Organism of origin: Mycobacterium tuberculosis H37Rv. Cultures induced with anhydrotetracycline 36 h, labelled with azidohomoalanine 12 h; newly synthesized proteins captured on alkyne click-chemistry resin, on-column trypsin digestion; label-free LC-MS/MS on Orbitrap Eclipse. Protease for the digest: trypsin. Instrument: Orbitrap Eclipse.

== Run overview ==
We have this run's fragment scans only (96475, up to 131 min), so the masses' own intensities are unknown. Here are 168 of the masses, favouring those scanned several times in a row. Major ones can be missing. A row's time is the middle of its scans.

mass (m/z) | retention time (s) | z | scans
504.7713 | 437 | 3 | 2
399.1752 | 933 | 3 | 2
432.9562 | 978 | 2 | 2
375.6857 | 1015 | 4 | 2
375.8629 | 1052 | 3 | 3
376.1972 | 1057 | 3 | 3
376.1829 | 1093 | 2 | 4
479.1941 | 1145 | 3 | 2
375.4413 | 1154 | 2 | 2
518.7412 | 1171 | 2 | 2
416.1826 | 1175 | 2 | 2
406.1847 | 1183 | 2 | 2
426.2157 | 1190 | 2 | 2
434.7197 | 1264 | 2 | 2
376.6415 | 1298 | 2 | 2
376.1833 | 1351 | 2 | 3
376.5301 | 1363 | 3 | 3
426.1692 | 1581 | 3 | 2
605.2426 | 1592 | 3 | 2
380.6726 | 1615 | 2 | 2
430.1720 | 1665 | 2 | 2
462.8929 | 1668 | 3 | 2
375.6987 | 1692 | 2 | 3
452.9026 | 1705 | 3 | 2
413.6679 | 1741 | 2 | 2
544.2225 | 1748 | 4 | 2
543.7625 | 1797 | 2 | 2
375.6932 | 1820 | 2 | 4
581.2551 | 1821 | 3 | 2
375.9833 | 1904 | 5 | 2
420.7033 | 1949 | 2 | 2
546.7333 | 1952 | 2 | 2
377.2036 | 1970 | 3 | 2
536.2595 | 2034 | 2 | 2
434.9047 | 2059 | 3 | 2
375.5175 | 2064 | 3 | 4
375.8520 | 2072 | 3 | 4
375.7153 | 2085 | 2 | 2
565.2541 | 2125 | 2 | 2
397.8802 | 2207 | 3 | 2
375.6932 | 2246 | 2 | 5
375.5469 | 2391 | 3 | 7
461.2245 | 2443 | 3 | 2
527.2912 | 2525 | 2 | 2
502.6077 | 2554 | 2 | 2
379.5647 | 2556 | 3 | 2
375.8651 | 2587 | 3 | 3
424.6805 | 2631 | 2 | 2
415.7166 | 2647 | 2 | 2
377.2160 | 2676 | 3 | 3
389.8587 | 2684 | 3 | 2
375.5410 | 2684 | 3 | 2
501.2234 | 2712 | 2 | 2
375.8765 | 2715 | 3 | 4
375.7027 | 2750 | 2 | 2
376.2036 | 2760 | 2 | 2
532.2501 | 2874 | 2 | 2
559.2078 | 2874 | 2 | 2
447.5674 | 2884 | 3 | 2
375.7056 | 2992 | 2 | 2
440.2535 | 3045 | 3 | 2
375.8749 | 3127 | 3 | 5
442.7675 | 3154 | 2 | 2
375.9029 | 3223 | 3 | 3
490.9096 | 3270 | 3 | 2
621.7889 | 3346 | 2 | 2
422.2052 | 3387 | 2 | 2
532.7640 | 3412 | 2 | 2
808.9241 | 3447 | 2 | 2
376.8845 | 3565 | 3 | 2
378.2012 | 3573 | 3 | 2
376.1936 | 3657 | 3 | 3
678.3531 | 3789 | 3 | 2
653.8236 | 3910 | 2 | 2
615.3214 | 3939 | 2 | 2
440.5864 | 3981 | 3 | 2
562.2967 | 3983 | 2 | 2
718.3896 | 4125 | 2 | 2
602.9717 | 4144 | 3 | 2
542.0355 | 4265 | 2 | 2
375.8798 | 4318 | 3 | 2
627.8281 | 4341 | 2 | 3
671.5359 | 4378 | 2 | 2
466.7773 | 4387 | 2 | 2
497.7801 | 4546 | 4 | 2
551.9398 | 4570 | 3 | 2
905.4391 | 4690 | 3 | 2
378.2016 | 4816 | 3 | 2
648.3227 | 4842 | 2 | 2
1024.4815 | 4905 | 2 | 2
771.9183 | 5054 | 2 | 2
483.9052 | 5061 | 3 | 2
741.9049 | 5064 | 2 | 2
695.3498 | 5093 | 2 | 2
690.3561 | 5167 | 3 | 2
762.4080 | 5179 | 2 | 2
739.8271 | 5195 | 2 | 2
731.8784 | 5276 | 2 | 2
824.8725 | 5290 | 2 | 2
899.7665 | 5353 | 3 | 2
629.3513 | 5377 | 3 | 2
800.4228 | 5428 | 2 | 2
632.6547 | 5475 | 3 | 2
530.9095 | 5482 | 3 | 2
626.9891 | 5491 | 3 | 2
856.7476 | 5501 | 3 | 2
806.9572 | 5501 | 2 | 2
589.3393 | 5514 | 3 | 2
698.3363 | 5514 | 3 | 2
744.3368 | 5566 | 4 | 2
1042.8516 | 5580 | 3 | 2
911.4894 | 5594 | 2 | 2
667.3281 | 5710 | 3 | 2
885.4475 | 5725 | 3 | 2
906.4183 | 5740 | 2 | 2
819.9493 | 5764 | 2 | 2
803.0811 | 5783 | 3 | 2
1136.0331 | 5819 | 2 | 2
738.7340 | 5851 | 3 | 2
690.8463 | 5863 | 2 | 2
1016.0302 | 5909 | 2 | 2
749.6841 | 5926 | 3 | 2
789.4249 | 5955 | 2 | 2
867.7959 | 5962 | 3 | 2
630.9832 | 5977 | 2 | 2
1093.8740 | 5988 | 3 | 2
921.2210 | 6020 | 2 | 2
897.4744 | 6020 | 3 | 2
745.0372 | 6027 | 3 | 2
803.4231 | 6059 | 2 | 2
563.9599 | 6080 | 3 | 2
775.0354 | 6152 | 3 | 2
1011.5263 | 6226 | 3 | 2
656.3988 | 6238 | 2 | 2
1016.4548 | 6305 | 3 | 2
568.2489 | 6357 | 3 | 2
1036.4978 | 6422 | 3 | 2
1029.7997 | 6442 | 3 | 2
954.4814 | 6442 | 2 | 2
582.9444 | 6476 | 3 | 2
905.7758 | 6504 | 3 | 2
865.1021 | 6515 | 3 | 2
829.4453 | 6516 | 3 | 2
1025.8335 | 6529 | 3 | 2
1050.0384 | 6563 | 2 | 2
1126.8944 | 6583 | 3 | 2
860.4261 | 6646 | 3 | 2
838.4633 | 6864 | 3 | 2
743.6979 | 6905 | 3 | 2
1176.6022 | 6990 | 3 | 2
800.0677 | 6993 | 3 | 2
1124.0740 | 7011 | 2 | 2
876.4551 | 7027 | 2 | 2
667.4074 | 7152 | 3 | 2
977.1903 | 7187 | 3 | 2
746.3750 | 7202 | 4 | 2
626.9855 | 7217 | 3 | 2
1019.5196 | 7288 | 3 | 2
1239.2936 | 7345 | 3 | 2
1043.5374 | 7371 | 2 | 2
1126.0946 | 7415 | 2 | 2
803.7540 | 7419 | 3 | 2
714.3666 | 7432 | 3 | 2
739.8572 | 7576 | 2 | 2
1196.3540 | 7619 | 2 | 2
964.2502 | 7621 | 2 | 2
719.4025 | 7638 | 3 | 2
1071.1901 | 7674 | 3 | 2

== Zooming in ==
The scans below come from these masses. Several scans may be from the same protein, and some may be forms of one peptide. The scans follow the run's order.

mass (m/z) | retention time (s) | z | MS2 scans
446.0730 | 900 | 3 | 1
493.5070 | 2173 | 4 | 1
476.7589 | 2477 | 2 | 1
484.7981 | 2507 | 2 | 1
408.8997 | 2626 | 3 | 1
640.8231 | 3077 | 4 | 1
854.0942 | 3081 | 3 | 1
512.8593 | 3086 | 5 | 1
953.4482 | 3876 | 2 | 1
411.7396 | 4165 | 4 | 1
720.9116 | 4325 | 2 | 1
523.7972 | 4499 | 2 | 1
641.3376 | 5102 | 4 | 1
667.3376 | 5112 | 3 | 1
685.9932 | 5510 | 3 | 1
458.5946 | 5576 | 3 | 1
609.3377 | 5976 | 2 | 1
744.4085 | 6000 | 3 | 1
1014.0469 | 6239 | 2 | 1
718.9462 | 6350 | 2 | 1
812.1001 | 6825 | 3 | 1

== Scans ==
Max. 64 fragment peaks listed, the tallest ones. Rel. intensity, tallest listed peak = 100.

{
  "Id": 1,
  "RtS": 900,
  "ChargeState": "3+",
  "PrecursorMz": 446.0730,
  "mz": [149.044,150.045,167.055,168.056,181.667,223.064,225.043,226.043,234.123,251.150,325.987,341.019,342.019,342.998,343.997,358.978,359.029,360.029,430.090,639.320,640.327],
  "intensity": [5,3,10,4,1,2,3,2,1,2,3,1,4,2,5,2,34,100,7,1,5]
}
Shortlist: none found

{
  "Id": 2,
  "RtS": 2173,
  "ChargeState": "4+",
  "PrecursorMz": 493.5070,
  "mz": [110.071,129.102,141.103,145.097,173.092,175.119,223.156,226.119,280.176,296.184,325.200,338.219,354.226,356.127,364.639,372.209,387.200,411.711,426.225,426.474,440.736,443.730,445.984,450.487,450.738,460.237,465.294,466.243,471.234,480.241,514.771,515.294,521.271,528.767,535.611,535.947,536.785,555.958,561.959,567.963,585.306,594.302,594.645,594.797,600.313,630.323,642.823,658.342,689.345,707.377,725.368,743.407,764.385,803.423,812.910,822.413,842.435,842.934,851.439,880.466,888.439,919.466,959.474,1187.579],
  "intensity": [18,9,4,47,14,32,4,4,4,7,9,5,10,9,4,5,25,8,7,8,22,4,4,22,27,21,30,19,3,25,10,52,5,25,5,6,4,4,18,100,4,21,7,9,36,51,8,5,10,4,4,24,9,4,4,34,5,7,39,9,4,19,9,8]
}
Shortlist:
1. TAPPARPPSTDHIDKPDR (almost certain)
From: ESX-1 secretion-associated protein EspK (espK, P9WJC1)
Peak labels: y1 +R (175.119), y3 +PD (387.200), y4 +K (515.294), y5 +D (630.323), y6 +I (743.407), y6^2 (372.209), y7 +H (880.466), y7^2 (440.736), y12^2 (689.345), y14^3 +AR (535.611), y15^2 +P (851.439), y15^3 (567.963), y15^4 (426.225), y16^3 +P (600.313), y16^4 (450.487), b2 +TA (173.092), y15-H2O^2 (842.435), y15-NH3^2 (842.934), a2 (145.097), internal PAR (325.200), H immonium (110.071), y15^4 13C (426.474), y16^4 13C (450.738), y14^3 13C (535.947)

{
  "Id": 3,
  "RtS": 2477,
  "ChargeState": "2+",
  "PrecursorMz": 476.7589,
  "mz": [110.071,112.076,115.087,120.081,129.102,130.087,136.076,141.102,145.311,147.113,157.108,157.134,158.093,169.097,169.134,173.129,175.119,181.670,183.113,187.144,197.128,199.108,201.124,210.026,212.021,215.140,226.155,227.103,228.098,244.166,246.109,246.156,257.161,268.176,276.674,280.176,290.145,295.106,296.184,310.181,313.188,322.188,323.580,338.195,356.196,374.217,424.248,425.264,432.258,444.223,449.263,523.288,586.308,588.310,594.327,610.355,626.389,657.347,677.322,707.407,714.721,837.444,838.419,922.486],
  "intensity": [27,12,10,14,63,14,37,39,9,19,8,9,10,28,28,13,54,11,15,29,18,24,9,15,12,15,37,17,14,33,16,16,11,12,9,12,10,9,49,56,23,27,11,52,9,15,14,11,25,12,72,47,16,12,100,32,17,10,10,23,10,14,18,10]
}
Shortlist:
1. SGTIAGGVYK (almost certain)
From: Probable conserved lipoprotein LpqO (lpqO, I6X9E2)
Peak labels: y1 +K (147.113), y2 +Y (310.181), y5 +GGV (523.288), y6 +A (594.327), y7 +I (707.407), b3 +SGT (246.109), y1-H2O (129.102), y1-NH3 (130.087), b3-H2O (228.098), Y immonium (136.076)

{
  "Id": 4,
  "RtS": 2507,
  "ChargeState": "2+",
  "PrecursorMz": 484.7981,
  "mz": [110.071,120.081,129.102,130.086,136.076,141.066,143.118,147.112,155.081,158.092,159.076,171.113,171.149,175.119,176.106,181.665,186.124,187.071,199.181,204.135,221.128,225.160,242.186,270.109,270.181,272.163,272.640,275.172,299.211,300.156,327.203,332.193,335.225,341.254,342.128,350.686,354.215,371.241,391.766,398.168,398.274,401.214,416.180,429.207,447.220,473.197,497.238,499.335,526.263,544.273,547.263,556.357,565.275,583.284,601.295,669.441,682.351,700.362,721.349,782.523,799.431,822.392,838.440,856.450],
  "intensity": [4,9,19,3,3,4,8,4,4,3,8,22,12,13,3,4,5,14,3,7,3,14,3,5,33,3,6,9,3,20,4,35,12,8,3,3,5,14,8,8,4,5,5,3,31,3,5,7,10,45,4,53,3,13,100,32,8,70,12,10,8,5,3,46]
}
Shortlist:
1. GELLGKPVR (almost certain)
From: Uncharacterized oxidoreductase Rv0484c (Rv0484c, P9WGR5)
Peak labels: y1 +R (175.119), y3 +PV (371.241), y4 +K (499.335), y5 +G (556.357), y6 +L (669.441), y6^2 (335.225), y7 +L (782.523), y7^2 (391.766), b2 +GE (187.071), b3 +L (300.156), y1-NH3 (158.092), y3-NH3 (354.215), a2 (159.076), a3 (272.163), internal LGK (299.211)

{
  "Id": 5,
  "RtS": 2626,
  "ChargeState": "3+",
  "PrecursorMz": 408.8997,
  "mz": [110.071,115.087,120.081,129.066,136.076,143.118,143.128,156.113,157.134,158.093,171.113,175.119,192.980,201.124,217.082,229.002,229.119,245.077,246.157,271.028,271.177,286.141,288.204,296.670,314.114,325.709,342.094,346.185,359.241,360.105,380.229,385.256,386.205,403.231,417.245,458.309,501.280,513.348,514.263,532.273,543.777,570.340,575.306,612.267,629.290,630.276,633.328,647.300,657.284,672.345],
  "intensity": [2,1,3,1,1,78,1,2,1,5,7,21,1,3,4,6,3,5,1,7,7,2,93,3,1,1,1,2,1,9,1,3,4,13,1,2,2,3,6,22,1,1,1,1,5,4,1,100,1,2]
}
Shortlist:
1. LQADFHKPLR (almost certain)
From: Uncharacterized protein (Rv1748, P72005)
Peak labels: y1 +R (175.119), y2 +L (288.204), y3 +P (385.256), y4 +K (513.348), y5^2 +H (325.709), y1-NH3 (158.093), y2-NH3 (271.177), H immonium (110.071), F immonium (120.081)

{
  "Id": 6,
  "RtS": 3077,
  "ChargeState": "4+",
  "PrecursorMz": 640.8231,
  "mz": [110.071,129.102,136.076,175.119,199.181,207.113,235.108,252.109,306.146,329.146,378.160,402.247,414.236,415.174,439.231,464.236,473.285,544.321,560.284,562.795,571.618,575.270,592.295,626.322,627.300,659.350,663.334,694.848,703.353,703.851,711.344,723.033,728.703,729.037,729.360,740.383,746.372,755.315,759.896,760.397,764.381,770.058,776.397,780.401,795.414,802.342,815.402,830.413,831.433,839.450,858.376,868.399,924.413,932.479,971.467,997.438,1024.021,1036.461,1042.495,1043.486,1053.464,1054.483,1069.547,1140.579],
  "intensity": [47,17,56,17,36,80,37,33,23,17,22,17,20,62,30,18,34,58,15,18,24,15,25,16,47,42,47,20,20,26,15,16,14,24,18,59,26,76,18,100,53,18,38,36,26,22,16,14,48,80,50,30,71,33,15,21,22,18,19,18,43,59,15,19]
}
Shortlist:
1. AYAAHSQEIALHQAHTATDAAVQR (almost certain)
From: ESX-1 secretion-associated protein EspK (espK, P9WJC1)
Peak labels: y1 +R (175.119), y3 +VQ (402.247), y4 +A (473.285), y5 +A (544.321), y6 +D (659.350), y7 +T (760.397), y8 +A (831.433), y9 +T (932.479), y10 +H (1069.547), y11 +A (1140.579), y13^2 +HQ (703.353), y14^2 +L (759.896), y15^2 +A (795.414), y19^2 (1024.021), y20^3 +H (728.703), y23^3 +YAA (830.413), b2 +AY (235.108), b3 +A (306.146), b8 (858.376), b9 +I (971.467), b10 +A (1042.495), b14^2 (746.372), a2 (207.113), H immonium (110.071), Y immonium (136.076), y13^2 13C (703.851), y20^3 13C (729.037)
Likely also present: GVDGIVLSNHGGR (2+, m/z 640.84): b4 (329.146), y6 (627.300), y7 (740.383), y8 (839.450)

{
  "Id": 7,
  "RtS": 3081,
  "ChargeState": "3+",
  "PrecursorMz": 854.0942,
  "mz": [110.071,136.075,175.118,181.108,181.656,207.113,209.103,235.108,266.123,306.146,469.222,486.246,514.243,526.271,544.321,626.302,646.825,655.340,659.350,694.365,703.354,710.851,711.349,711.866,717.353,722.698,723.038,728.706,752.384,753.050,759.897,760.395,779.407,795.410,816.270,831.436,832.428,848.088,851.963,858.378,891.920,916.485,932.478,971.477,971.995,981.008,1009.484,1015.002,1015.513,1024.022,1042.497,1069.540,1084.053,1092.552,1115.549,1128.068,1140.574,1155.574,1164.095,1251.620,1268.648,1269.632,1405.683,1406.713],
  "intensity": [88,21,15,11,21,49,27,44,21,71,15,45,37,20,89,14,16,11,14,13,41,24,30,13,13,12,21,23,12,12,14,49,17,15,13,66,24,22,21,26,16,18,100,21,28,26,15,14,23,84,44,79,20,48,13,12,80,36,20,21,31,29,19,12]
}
The same neutral mass as scan 6, at another charge and at about the same time. The peaks in common include scan 6's y8, y9, y10, y11, y13^2, y14^2, y15^2 and y19^2.
Shortlist:
1. AYAAHSQEIALHQAHTATDAAVQR (almost certain)
From: ESX-1 secretion-associated protein EspK (espK, P9WJC1)
Peak labels: y1 +R (175.118), y5 (544.321), y6 +D (659.350), y7 +T (760.395), y8 +A (831.436), y9 +T (932.478), y10 +H (1069.540), y11 +A (1140.574), y12 +Q (1268.648), y13 +H (1405.683), y13^2 (703.354), y14^2 +L (759.897), y15^2 +A (795.410), y16^2 +I (851.963), y17^2 +E (916.485), y19^2 +SQ (1024.022), y20^2 +H (1092.552), y21^2 +A (1128.068), y21^3 (752.384), b2 +AY (235.108), b3 +A (306.146), b5 +AH (514.243), b8 +SQE (858.378), b9 +I (971.477), b10 +A (1042.497), b11 +L (1155.574), b12^2 +H (646.825), b13^2 +Q (710.851), y10-H2O^2 (526.271), y12-NH3 (1251.620), y12-NH3^2 (626.302), y18-NH3^2 (971.995), y19-H2O^2 (1015.002), y19-NH3^2 (1015.513), y20-NH3^2 (1084.053), a2 (207.113), a5 (486.246), precursor-H2O^3 (848.088), internal AH-CO (181.108), internal AH (209.103), internal HQ (266.123), H immonium (110.071), Y immonium (136.075), b13^2 13C (711.349)

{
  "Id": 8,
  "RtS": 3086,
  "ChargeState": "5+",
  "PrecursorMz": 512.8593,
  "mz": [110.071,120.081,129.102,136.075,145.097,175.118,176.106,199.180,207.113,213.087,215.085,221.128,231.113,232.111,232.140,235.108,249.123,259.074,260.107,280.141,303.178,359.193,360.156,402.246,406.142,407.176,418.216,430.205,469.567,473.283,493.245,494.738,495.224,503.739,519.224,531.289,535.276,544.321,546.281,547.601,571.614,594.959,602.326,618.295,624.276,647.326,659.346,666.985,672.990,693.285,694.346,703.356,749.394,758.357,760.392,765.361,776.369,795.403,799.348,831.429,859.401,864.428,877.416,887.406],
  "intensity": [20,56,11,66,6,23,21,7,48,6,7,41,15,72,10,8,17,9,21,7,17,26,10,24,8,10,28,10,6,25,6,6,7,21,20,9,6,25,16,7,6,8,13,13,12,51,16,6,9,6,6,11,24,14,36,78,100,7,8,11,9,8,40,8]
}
Same neutral mass as scan 7, at another charge and at about the same time. Recurring here: that scan's b2, y1, y5, y6, y7, y8, y13^2 and y15^2.
Shortlist:
1. AYAAHSQEIALHQAHTATDAAVQR (almost certain)
From: ESX-1 secretion-associated protein EspK (espK, P9WJC1)
Peak labels: y1 +R (175.118), y2 +Q (303.178), y3 +V (402.246), y4 +A (473.283), y5 +A (544.321), y6 +D (659.346), y7 +T (760.392), y8 +A (831.429), y10^2 +HT (535.276), y13^2 +HQA (703.356), y15^2 +AL (795.403), b2 +AY (235.108), b19^3 (672.990), y13-H2O^2 (694.346), a2 (207.113), internal AAH (280.141), H immonium (110.071), Y immonium (136.075)
Likely also present: C(+57.02)VFVC(+57.02)PDK (2+, m/z 512.73): b2 (260.107), y3 (359.193), b3 (407.176), y4 (519.224), y5 (618.295), y6 (765.361), y7 (864.428)

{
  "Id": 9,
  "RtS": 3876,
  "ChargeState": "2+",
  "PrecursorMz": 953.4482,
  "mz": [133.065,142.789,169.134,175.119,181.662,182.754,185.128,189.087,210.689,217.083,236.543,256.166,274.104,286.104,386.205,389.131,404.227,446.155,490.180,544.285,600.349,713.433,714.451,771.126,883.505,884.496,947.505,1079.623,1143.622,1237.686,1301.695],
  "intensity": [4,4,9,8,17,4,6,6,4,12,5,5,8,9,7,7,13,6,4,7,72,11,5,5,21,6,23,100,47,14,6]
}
Shortlist:
1. SESADDGTPVSM(+15.99)IPVSAAR (almost certain)
From: ESX-1 secretion-associated protein EspK (espK, P9WJC1)
Peak labels: y1 +R (175.119), y4 +SAA (404.227), y6 +PV (600.349), y7 +I (713.433), y9 +SM(+15.99) (947.505), y11 +PV (1143.622), y13 +GT (1301.695), b2 +SE (217.083), b5 +SAD (490.180), y9-CH4SO (883.505), y11-CH4SO (1079.623), y13-CH4SO (1237.686), b3-H2O (286.104), a2 (189.087), internal SAD (274.104), internal SADD (389.131), internal PVSM(+15.99)I (544.285)

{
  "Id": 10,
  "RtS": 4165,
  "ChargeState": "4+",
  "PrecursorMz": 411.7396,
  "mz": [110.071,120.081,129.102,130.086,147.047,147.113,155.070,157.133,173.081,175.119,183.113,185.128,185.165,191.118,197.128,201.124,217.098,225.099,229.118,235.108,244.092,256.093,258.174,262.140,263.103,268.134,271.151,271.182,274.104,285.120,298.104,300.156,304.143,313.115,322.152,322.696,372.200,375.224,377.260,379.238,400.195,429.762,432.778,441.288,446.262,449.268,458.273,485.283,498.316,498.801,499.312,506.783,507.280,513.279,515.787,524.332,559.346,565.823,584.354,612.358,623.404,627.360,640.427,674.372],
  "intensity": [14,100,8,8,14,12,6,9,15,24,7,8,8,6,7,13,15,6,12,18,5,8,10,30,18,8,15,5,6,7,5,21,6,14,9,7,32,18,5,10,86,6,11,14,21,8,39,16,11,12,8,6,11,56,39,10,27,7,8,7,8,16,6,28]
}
Shortlist:
1. PSHVNLDQIVIRPR (highly likely)
From: Uncharacterized oxidoreductase Rv0484c (Rv0484c, P9WGR5)
Peak labels: y1 +R (175.119), y4^2 +IRP (271.182), y5 +V (640.427), y6^2 +I (377.260), y7^2 +Q (441.288), y8^2 +D (498.801), y10^2 +NL (612.358), b3 +PSH (322.152), b5^2 +VN (268.134), y4-NH3 (524.332), y5-NH3 (623.404), y7-NH3^2 (432.778), b3-H2O (304.143), H immonium (110.071)

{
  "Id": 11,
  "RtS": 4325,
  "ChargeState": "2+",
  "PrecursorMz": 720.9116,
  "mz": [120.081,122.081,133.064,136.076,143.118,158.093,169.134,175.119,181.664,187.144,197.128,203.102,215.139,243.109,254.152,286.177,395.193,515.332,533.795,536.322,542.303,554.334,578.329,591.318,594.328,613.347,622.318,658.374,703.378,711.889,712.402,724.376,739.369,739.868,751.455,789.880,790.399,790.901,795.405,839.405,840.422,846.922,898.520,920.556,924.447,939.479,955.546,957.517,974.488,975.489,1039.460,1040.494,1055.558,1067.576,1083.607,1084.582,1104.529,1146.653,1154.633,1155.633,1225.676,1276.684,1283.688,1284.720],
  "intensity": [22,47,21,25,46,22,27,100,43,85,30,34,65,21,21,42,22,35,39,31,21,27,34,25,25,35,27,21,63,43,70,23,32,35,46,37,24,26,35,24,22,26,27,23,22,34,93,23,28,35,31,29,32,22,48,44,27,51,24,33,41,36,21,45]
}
Shortlist:
1. TLAAQGFHVVAVAR with an M+1 precursor (almost certain)
From: Uncharacterized oxidoreductase Rv0484c (Rv0484c, P9WGR5)
Peak labels: y1 +R (175.119), y5 (515.332), y7 +HV (751.455), y8 +F (898.520), y9 +G (955.546), y10 +Q (1083.607), y11 +A (1154.633), y12 +A (1225.676), y12^2 (613.347), b2 +TL (215.139), b3 +A (286.177), b6 +AQG (542.303), y1-NH3 (158.093), y10-NH3^2 (533.795), b2-H2O (197.128), a2 (187.144), precursor-NH3^2 (711.889), F immonium (120.081), y11 13C (1155.633)

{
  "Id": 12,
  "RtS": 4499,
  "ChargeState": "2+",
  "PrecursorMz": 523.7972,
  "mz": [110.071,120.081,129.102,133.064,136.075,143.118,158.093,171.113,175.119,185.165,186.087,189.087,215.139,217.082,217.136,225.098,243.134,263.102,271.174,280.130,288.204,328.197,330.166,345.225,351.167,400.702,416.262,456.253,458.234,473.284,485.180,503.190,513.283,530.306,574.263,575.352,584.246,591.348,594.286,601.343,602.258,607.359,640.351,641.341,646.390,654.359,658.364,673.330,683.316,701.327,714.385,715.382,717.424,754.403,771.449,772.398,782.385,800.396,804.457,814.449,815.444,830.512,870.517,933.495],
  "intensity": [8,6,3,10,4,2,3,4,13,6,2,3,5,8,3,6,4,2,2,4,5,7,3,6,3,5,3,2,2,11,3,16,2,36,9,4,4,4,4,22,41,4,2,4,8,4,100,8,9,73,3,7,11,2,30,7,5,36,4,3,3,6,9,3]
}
Shortlist:
1. SELAASLLSR (about even)
From: Galactofuranosyltransferase GlfT2 (glfT2, O53585), if the peptide is right
Peak labels: y1 +R (175.119), y5 (575.352), y6 +A (646.390), y7 +A (717.424), y8 +L (830.512), b2 +SE (217.082), b3 +L (330.166), y1-NH3 (158.093), a2 (189.087)
Likely also present: HSYDVVVIGAGGAGLR (3+, m/z 524.28): b2 (225.098), y2 (288.204), y3 (345.225), y4 (416.262), y5 (473.284), b4 (503.190), y6 (530.306), y7 (601.343), b5 (602.258), y8 (658.364), b6 (701.327), y9 (771.449), b7 (800.396), y10 (870.517)

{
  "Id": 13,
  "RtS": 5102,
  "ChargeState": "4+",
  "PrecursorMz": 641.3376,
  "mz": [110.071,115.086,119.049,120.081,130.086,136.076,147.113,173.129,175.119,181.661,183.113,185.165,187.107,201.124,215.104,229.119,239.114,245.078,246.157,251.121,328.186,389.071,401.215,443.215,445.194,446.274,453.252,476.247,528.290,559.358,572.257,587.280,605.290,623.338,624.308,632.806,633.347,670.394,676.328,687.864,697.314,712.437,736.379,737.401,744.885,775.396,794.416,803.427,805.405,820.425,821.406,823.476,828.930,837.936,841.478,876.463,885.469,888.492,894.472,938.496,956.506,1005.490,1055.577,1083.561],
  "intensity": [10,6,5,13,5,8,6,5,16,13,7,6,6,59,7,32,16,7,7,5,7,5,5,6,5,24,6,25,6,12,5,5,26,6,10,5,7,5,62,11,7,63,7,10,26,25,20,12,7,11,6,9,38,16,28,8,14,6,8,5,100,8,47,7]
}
Shortlist:
1. HTAINSLVTATHGANVSLVAETAER (almost certain)
From: ESX-1 secretion-associated protein EspK (espK, P9WJC1)
Peak labels: y1 +R (175.119), y4 +TAE (476.247), y5 +E (605.290), y6 +A (676.328), y7 +V (775.396), y8 +L (888.492), b2 +HT (239.114), b6 (624.308), b7 +L (737.401), b14^2 (687.864), b15^2 +N (744.885), b16^2 +V (794.416), b17^2 +S (837.936), b18^2 +L (894.472), y5-H2O (587.280), b15-NH3^2 (736.379), b17-H2O^2 (828.930), b18-H2O^2 (885.469), H immonium (110.071)

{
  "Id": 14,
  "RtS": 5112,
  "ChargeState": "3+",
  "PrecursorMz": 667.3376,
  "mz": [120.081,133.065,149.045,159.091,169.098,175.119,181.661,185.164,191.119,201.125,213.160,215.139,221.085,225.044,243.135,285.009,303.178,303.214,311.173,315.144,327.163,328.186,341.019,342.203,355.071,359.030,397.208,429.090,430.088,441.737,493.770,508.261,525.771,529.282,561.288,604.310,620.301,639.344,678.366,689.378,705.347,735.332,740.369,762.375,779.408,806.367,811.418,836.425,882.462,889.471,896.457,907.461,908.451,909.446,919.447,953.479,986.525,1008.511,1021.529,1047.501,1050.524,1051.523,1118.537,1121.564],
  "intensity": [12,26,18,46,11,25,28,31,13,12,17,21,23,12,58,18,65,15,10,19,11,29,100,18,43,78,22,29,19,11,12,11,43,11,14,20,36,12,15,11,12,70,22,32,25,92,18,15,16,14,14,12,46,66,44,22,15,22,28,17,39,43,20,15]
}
Shortlist:
1. LEVVDPSAAAQLADTTDQR (almost certain)
From: ESX-1 secretion-associated protein EspK (espK, P9WJC1)
Peak labels: y1 +R (175.119), y2 +Q (303.178), y5 +TTD (620.301), y6 +D (735.332), y7 +A (806.367), y8 +L (919.447), y9 +Q (1047.501), y10 +A (1118.537), b2 +LE (243.135), b3 +V (342.203), b8 (811.418), b9 +A (882.462), b10 +A (953.479), a2 (215.139), internal EVV (328.186)
Likely also present: LGLGSAGTFENLR (2+, m/z 667.86): y6 (779.408), y7 (836.425), y8 (907.461), y10 (1051.523)

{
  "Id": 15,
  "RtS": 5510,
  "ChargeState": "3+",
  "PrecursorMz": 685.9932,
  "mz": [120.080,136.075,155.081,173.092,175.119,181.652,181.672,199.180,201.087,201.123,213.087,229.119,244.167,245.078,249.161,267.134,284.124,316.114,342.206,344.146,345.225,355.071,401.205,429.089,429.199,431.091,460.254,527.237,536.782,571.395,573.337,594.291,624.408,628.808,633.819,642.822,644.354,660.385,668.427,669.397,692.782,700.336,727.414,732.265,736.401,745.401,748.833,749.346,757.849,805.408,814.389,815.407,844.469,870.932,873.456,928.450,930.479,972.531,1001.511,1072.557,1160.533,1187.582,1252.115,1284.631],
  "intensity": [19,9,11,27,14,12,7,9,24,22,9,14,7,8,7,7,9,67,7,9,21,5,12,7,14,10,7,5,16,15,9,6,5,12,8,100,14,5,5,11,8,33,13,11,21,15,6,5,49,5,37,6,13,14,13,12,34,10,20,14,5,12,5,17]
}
Shortlist:
1. AEDLLDDPDAAGHYLDAVR (almost certain)
From: Uncharacterized protein (Rv1748, P72005)
Peak labels: y1 +R (175.119), y3 +AV (345.225), y4 +D (460.254), y5 +L (573.337), y6 +Y (736.401), y7 +H (873.456), y8 +G (930.479), y9 +A (1001.511), y10 +A (1072.557), y10^2 (536.782), y11 +D (1187.582), y11^2 (594.291), y12 +P (1284.631), y12^2 (642.822), y13^2 +D (700.336), y14^2 +D (757.849), y15^2 +L (814.389), y16^2 +L (870.932), y17^2 +D (928.450), b2 +AE (201.087), b3 +D (316.114), b4 +L (429.199), y12-H2O^2 (633.819), a2 (173.092), a4 (401.205), internal DL-CO (201.123), internal DP (213.087), internal DL (229.119), internal ED (245.078), internal PDA (284.124), internal DLL (342.206), internal LDD (344.146), Y immonium (136.075)

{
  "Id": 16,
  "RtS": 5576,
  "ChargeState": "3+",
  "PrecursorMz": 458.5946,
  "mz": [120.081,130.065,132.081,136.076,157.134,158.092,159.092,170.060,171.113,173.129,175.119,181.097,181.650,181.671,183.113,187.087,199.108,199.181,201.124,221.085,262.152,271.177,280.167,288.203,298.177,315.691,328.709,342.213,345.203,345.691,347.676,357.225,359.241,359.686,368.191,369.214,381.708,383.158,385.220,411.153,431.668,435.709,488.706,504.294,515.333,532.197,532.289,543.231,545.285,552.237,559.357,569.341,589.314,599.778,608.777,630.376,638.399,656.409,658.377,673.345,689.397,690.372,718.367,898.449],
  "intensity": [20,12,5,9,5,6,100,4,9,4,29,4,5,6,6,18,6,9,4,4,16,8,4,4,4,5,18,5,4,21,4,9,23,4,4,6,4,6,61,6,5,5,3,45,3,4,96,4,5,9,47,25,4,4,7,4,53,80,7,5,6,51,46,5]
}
Shortlist:
1. RVEFWPTVAIR (almost certain)
From: Zinc metalloprotease (pepO_2, A0A655AJF8)
Peak labels: y1 +R (175.119), y2 +I (288.203), y3 +A (359.241), y5 +TV (559.357), y6 +P (656.409), y6^2 (328.709), b3 +RVE (385.220), b4 +F (532.289), b5 +W (718.367), b5^2 (359.686), y1-NH3 (158.092), y2-NH3 (271.177), y3-NH3 (342.213), y6-H2O (638.399), b2-NH3^2 (120.081), b3-NH3 (368.191), a3 (357.225), a4 (504.294), a5 (690.372), internal VA (171.113), internal TV-CO (173.129), internal PT-H2O (181.097), internal TV-H2O (183.113), internal PT (199.108), internal TV (201.124), internal PTV-H2O (280.167), internal PTV (298.177), internal PTVA (369.214), W immonium (159.092)

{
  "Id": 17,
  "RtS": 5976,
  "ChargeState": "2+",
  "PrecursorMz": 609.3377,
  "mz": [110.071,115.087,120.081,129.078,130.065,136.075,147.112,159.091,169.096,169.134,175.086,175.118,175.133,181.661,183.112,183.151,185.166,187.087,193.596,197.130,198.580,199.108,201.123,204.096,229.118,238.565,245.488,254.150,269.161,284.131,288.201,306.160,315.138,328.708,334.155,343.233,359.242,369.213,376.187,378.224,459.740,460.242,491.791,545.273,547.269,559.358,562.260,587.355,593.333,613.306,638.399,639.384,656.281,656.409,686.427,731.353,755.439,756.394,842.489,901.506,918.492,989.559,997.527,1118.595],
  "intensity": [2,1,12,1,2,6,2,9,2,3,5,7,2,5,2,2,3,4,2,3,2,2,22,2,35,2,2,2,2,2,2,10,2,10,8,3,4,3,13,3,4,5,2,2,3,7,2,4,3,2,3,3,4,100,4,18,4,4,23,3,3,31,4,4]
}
Against scan 16, the neutral mass is about 156.10 Da lighter. Recurring here: that scan's y1, y2, y3, y5, y6 and y6^2. Shifted by that mass: scan 16's b3 to 229.118 (b2 here), b4 to 376.187 (b3 here), b5 to 562.260 (b4 here).
Shortlist:
1. VEFWPTVAIR (almost certain)
From: Zinc metalloprotease (pepO_2, A0A655AJF8)
Peak labels: y1 +R (175.118), y2 +I (288.201), y3 +A (359.242), y5 +TV (559.358), y6 +P (656.409), y6^2 (328.708), y7 +W (842.489), y8 +F (989.559), y9 +E (1118.595), b2 +VE (229.118), b3 +F (376.187), b4 +W (562.260), y6-H2O (638.399), y6-NH3 (639.384), a2 (201.123), internal PT (199.108), internal FW-CO (306.160), internal FW (334.155), internal PTVA (369.213), F immonium (120.081), W immonium (159.091)

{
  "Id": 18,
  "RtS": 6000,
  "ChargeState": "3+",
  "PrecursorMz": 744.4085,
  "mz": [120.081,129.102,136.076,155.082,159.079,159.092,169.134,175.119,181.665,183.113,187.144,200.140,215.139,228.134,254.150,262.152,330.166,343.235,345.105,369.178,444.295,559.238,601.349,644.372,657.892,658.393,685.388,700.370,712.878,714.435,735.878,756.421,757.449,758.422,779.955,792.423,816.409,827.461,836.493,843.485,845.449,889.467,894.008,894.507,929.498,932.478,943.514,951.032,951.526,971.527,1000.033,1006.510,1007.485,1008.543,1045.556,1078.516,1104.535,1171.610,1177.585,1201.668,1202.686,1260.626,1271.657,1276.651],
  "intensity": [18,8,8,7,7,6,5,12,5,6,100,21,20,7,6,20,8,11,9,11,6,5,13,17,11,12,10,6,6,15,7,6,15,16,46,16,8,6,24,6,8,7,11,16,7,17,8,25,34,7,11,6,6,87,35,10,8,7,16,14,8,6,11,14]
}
Shortlist: unidentified

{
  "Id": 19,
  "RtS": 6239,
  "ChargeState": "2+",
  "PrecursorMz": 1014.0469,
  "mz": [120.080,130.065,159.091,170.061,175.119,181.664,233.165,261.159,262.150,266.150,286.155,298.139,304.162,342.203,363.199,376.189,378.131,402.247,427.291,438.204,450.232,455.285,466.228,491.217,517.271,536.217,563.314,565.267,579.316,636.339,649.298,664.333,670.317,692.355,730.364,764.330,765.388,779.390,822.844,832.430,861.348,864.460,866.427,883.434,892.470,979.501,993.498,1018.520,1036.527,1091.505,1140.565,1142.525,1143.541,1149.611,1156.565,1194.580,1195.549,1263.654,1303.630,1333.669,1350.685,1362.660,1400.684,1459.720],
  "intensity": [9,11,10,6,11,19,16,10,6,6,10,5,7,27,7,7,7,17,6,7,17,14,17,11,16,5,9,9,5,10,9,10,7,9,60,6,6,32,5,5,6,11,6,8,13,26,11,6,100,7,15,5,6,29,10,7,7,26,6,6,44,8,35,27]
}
Shortlist:
1. LLDLLPPAPVDVNPPGDER (almost certain)
From: ESX-1 secretion-associated protein EspK (espK, P9WJC1)
Peak labels: y1 +R (175.119), y2 +E (304.162), y6 (670.317), y8 +VN (883.434), y11 +PVD (1194.580), y13 +PA (1362.660), y14 +P (1459.720), y14^2 (730.364), b3 +LLD (342.203), b4 +L (455.285), y2-H2O (286.155), y9-NH3^2 (491.217), a4 (427.291), internal PPA (266.150), internal PAPVDV (579.316)
Likely also present: LFDDWSNLGSISELSTSR (2+, m/z 1013.99): b2 (261.159), y2 (262.150), y3 (363.199), b3 (376.189), y4 (450.232), y5 (563.314), y6 (692.355), b6 (764.330), y7 (779.390), y8 (892.470), y9 (979.501), y10 (1036.527), y11 (1149.611), y12 (1263.654), y13 (1350.685)

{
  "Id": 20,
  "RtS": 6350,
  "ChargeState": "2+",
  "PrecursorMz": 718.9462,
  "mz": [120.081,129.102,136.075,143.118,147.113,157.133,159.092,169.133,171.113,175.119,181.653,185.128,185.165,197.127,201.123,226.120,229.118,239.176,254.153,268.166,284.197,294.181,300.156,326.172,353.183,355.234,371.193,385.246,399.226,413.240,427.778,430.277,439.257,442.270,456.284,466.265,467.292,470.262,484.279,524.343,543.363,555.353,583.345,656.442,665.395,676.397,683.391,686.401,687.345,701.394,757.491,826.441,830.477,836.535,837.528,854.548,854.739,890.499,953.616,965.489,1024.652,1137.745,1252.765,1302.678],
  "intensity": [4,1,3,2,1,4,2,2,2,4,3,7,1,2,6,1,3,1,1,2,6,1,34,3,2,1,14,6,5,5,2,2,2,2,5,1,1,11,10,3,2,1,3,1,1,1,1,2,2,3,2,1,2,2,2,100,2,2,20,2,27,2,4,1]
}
Shortlist:
1. LADIAVPTLLVVGR (almost certain)
From: Proline iminopeptidase (pip, I6Y8X0)
Peak labels: y1 +R (175.119), y4 +VVG (430.277), y5 +L (543.363), y6 +L (656.442), y7 +T (757.491), y8 +P (854.548), y8^2 (427.778), y9 +V (953.616), y10 +A (1024.652), y11 +I (1137.745), y12 +D (1252.765), b2 +LA (185.128), b3 +D (300.156), b4 +I (413.240), b5 +A (484.279), b6 +V (583.345), y8-H2O (836.535), y8-NH3 (837.528), b5-H2O (466.265), a2 (157.133), a4 (385.246), a5 (456.284), a6 (555.353), internal AV-CO (143.118), internal VP-CO (169.133), internal AV (171.113), internal VP (197.127), internal DI-CO (201.123), internal DI (229.118), internal AVP (268.166), internal IAV (284.197), internal ADIA (371.193), internal DIAV (399.226), internal PTLLV (524.343)

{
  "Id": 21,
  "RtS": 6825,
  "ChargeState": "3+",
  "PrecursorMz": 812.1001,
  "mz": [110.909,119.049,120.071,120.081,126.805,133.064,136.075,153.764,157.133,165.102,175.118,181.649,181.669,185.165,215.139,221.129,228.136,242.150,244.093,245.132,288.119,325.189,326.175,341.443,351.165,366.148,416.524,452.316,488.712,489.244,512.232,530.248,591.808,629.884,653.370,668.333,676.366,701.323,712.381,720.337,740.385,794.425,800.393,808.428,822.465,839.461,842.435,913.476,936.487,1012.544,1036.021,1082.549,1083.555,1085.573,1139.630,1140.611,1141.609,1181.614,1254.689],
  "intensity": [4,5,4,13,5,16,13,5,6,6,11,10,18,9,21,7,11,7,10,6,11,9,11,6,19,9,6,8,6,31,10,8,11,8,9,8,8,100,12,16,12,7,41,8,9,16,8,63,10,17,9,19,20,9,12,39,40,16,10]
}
Shortlist:
1. ELTADPLVDQVIGAVIVPDQGER (almost certain)
From: Galactofuranosyltransferase GlfT2 (glfT2, O53585)
Peak labels: y1 +R (175.118), y4 +QGE (489.244), y6 +PD (701.323), y6^2 (351.165), y7 +V (800.393), y8 +I (913.476), y9 +V (1012.544), y11 +GA (1140.611), b5 (530.248), b7 +PL (740.385), b8 +V (839.461), b10 +DQ (1082.549), b11 +V (1181.614), b3-H2O (326.175), b5-H2O (512.232), a2 (215.139), internal QV (228.136), internal IGA (242.150), internal DQ (244.093), internal TAD (288.119), b10 13C (1083.555), y11 13C (1141.609)

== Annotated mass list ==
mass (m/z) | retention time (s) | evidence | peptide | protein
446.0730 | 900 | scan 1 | unknown | -
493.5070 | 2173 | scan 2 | TAPPARPPSTDHIDKPDR | espK
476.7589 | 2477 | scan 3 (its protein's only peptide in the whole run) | SGTIAGGVYK | lpqO (rests on one peptide)
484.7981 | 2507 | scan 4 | GELLGKPVR | Rv0484c
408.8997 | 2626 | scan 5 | LQADFHKPLR | Uncharacterized protein (P72005)
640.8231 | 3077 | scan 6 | AYAAHSQEIALHQAHTATDAAVQR | espK
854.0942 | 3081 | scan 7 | AYAAHSQEIALHQAHTATDAAVQR | espK
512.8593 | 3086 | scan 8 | AYAAHSQEIALHQAHTATDAAVQR | espK
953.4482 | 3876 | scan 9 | SESADDGTPVSM(+15.99)IPVSAAR | espK
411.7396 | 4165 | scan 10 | PSHVNLDQIVIRPR | Rv0484c
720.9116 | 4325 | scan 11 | TLAAQGFHVVAVAR with an M+1 precursor | Rv0484c
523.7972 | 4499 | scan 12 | SELAASLLSR (uncertain) | glfT2, if the peptide is right
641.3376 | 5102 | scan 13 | HTAINSLVTATHGANVSLVAETAER | espK
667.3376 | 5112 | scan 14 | LEVVDPSAAAQLADTTDQR | espK
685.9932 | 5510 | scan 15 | AEDLLDDPDAAGHYLDAVR | Uncharacterized protein (P72005)
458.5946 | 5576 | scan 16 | RVEFWPTVAIR | Zinc metalloprotease (A0A655AJF8)
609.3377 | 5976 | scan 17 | VEFWPTVAIR | Zinc metalloprotease (A0A655AJF8)
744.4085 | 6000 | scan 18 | unknown | -
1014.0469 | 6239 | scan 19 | LLDLLPPAPVDVNPPGDER | espK
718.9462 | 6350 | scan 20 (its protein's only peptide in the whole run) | LADIAVPTLLVVGR | pip (rests on one peptide)
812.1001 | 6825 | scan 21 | ELTADPLVDQVIGAVIVPDQGER | glfT2

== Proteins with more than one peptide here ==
- Scans 2, 6, 7, 8, 9, 13, 14 and 19: 6 peptides of ESX-1 secretion-associated protein EspK (espK, P9WJC1). These scans cover residues 135-159, 430-466, 617-654 and 682-705 of its 729 residues.
- Scans 4, 10 and 11: 3 peptides of Uncharacterized oxidoreductase Rv0484c (Rv0484c, P9WGR5). These scans cover residues 27-40, 165-173 and 224-237 of its 251 residues.
- Scans 5 and 15: 2 peptides of Uncharacterized protein (Rv1748, P72005). These scans cover residues 131-159 of its 243 residues.
- Scans 16 and 17: 2 peptides of Zinc metalloprotease (pepO_2, A0A655AJF8). These scans cover residues 416-426 of its 556 residues.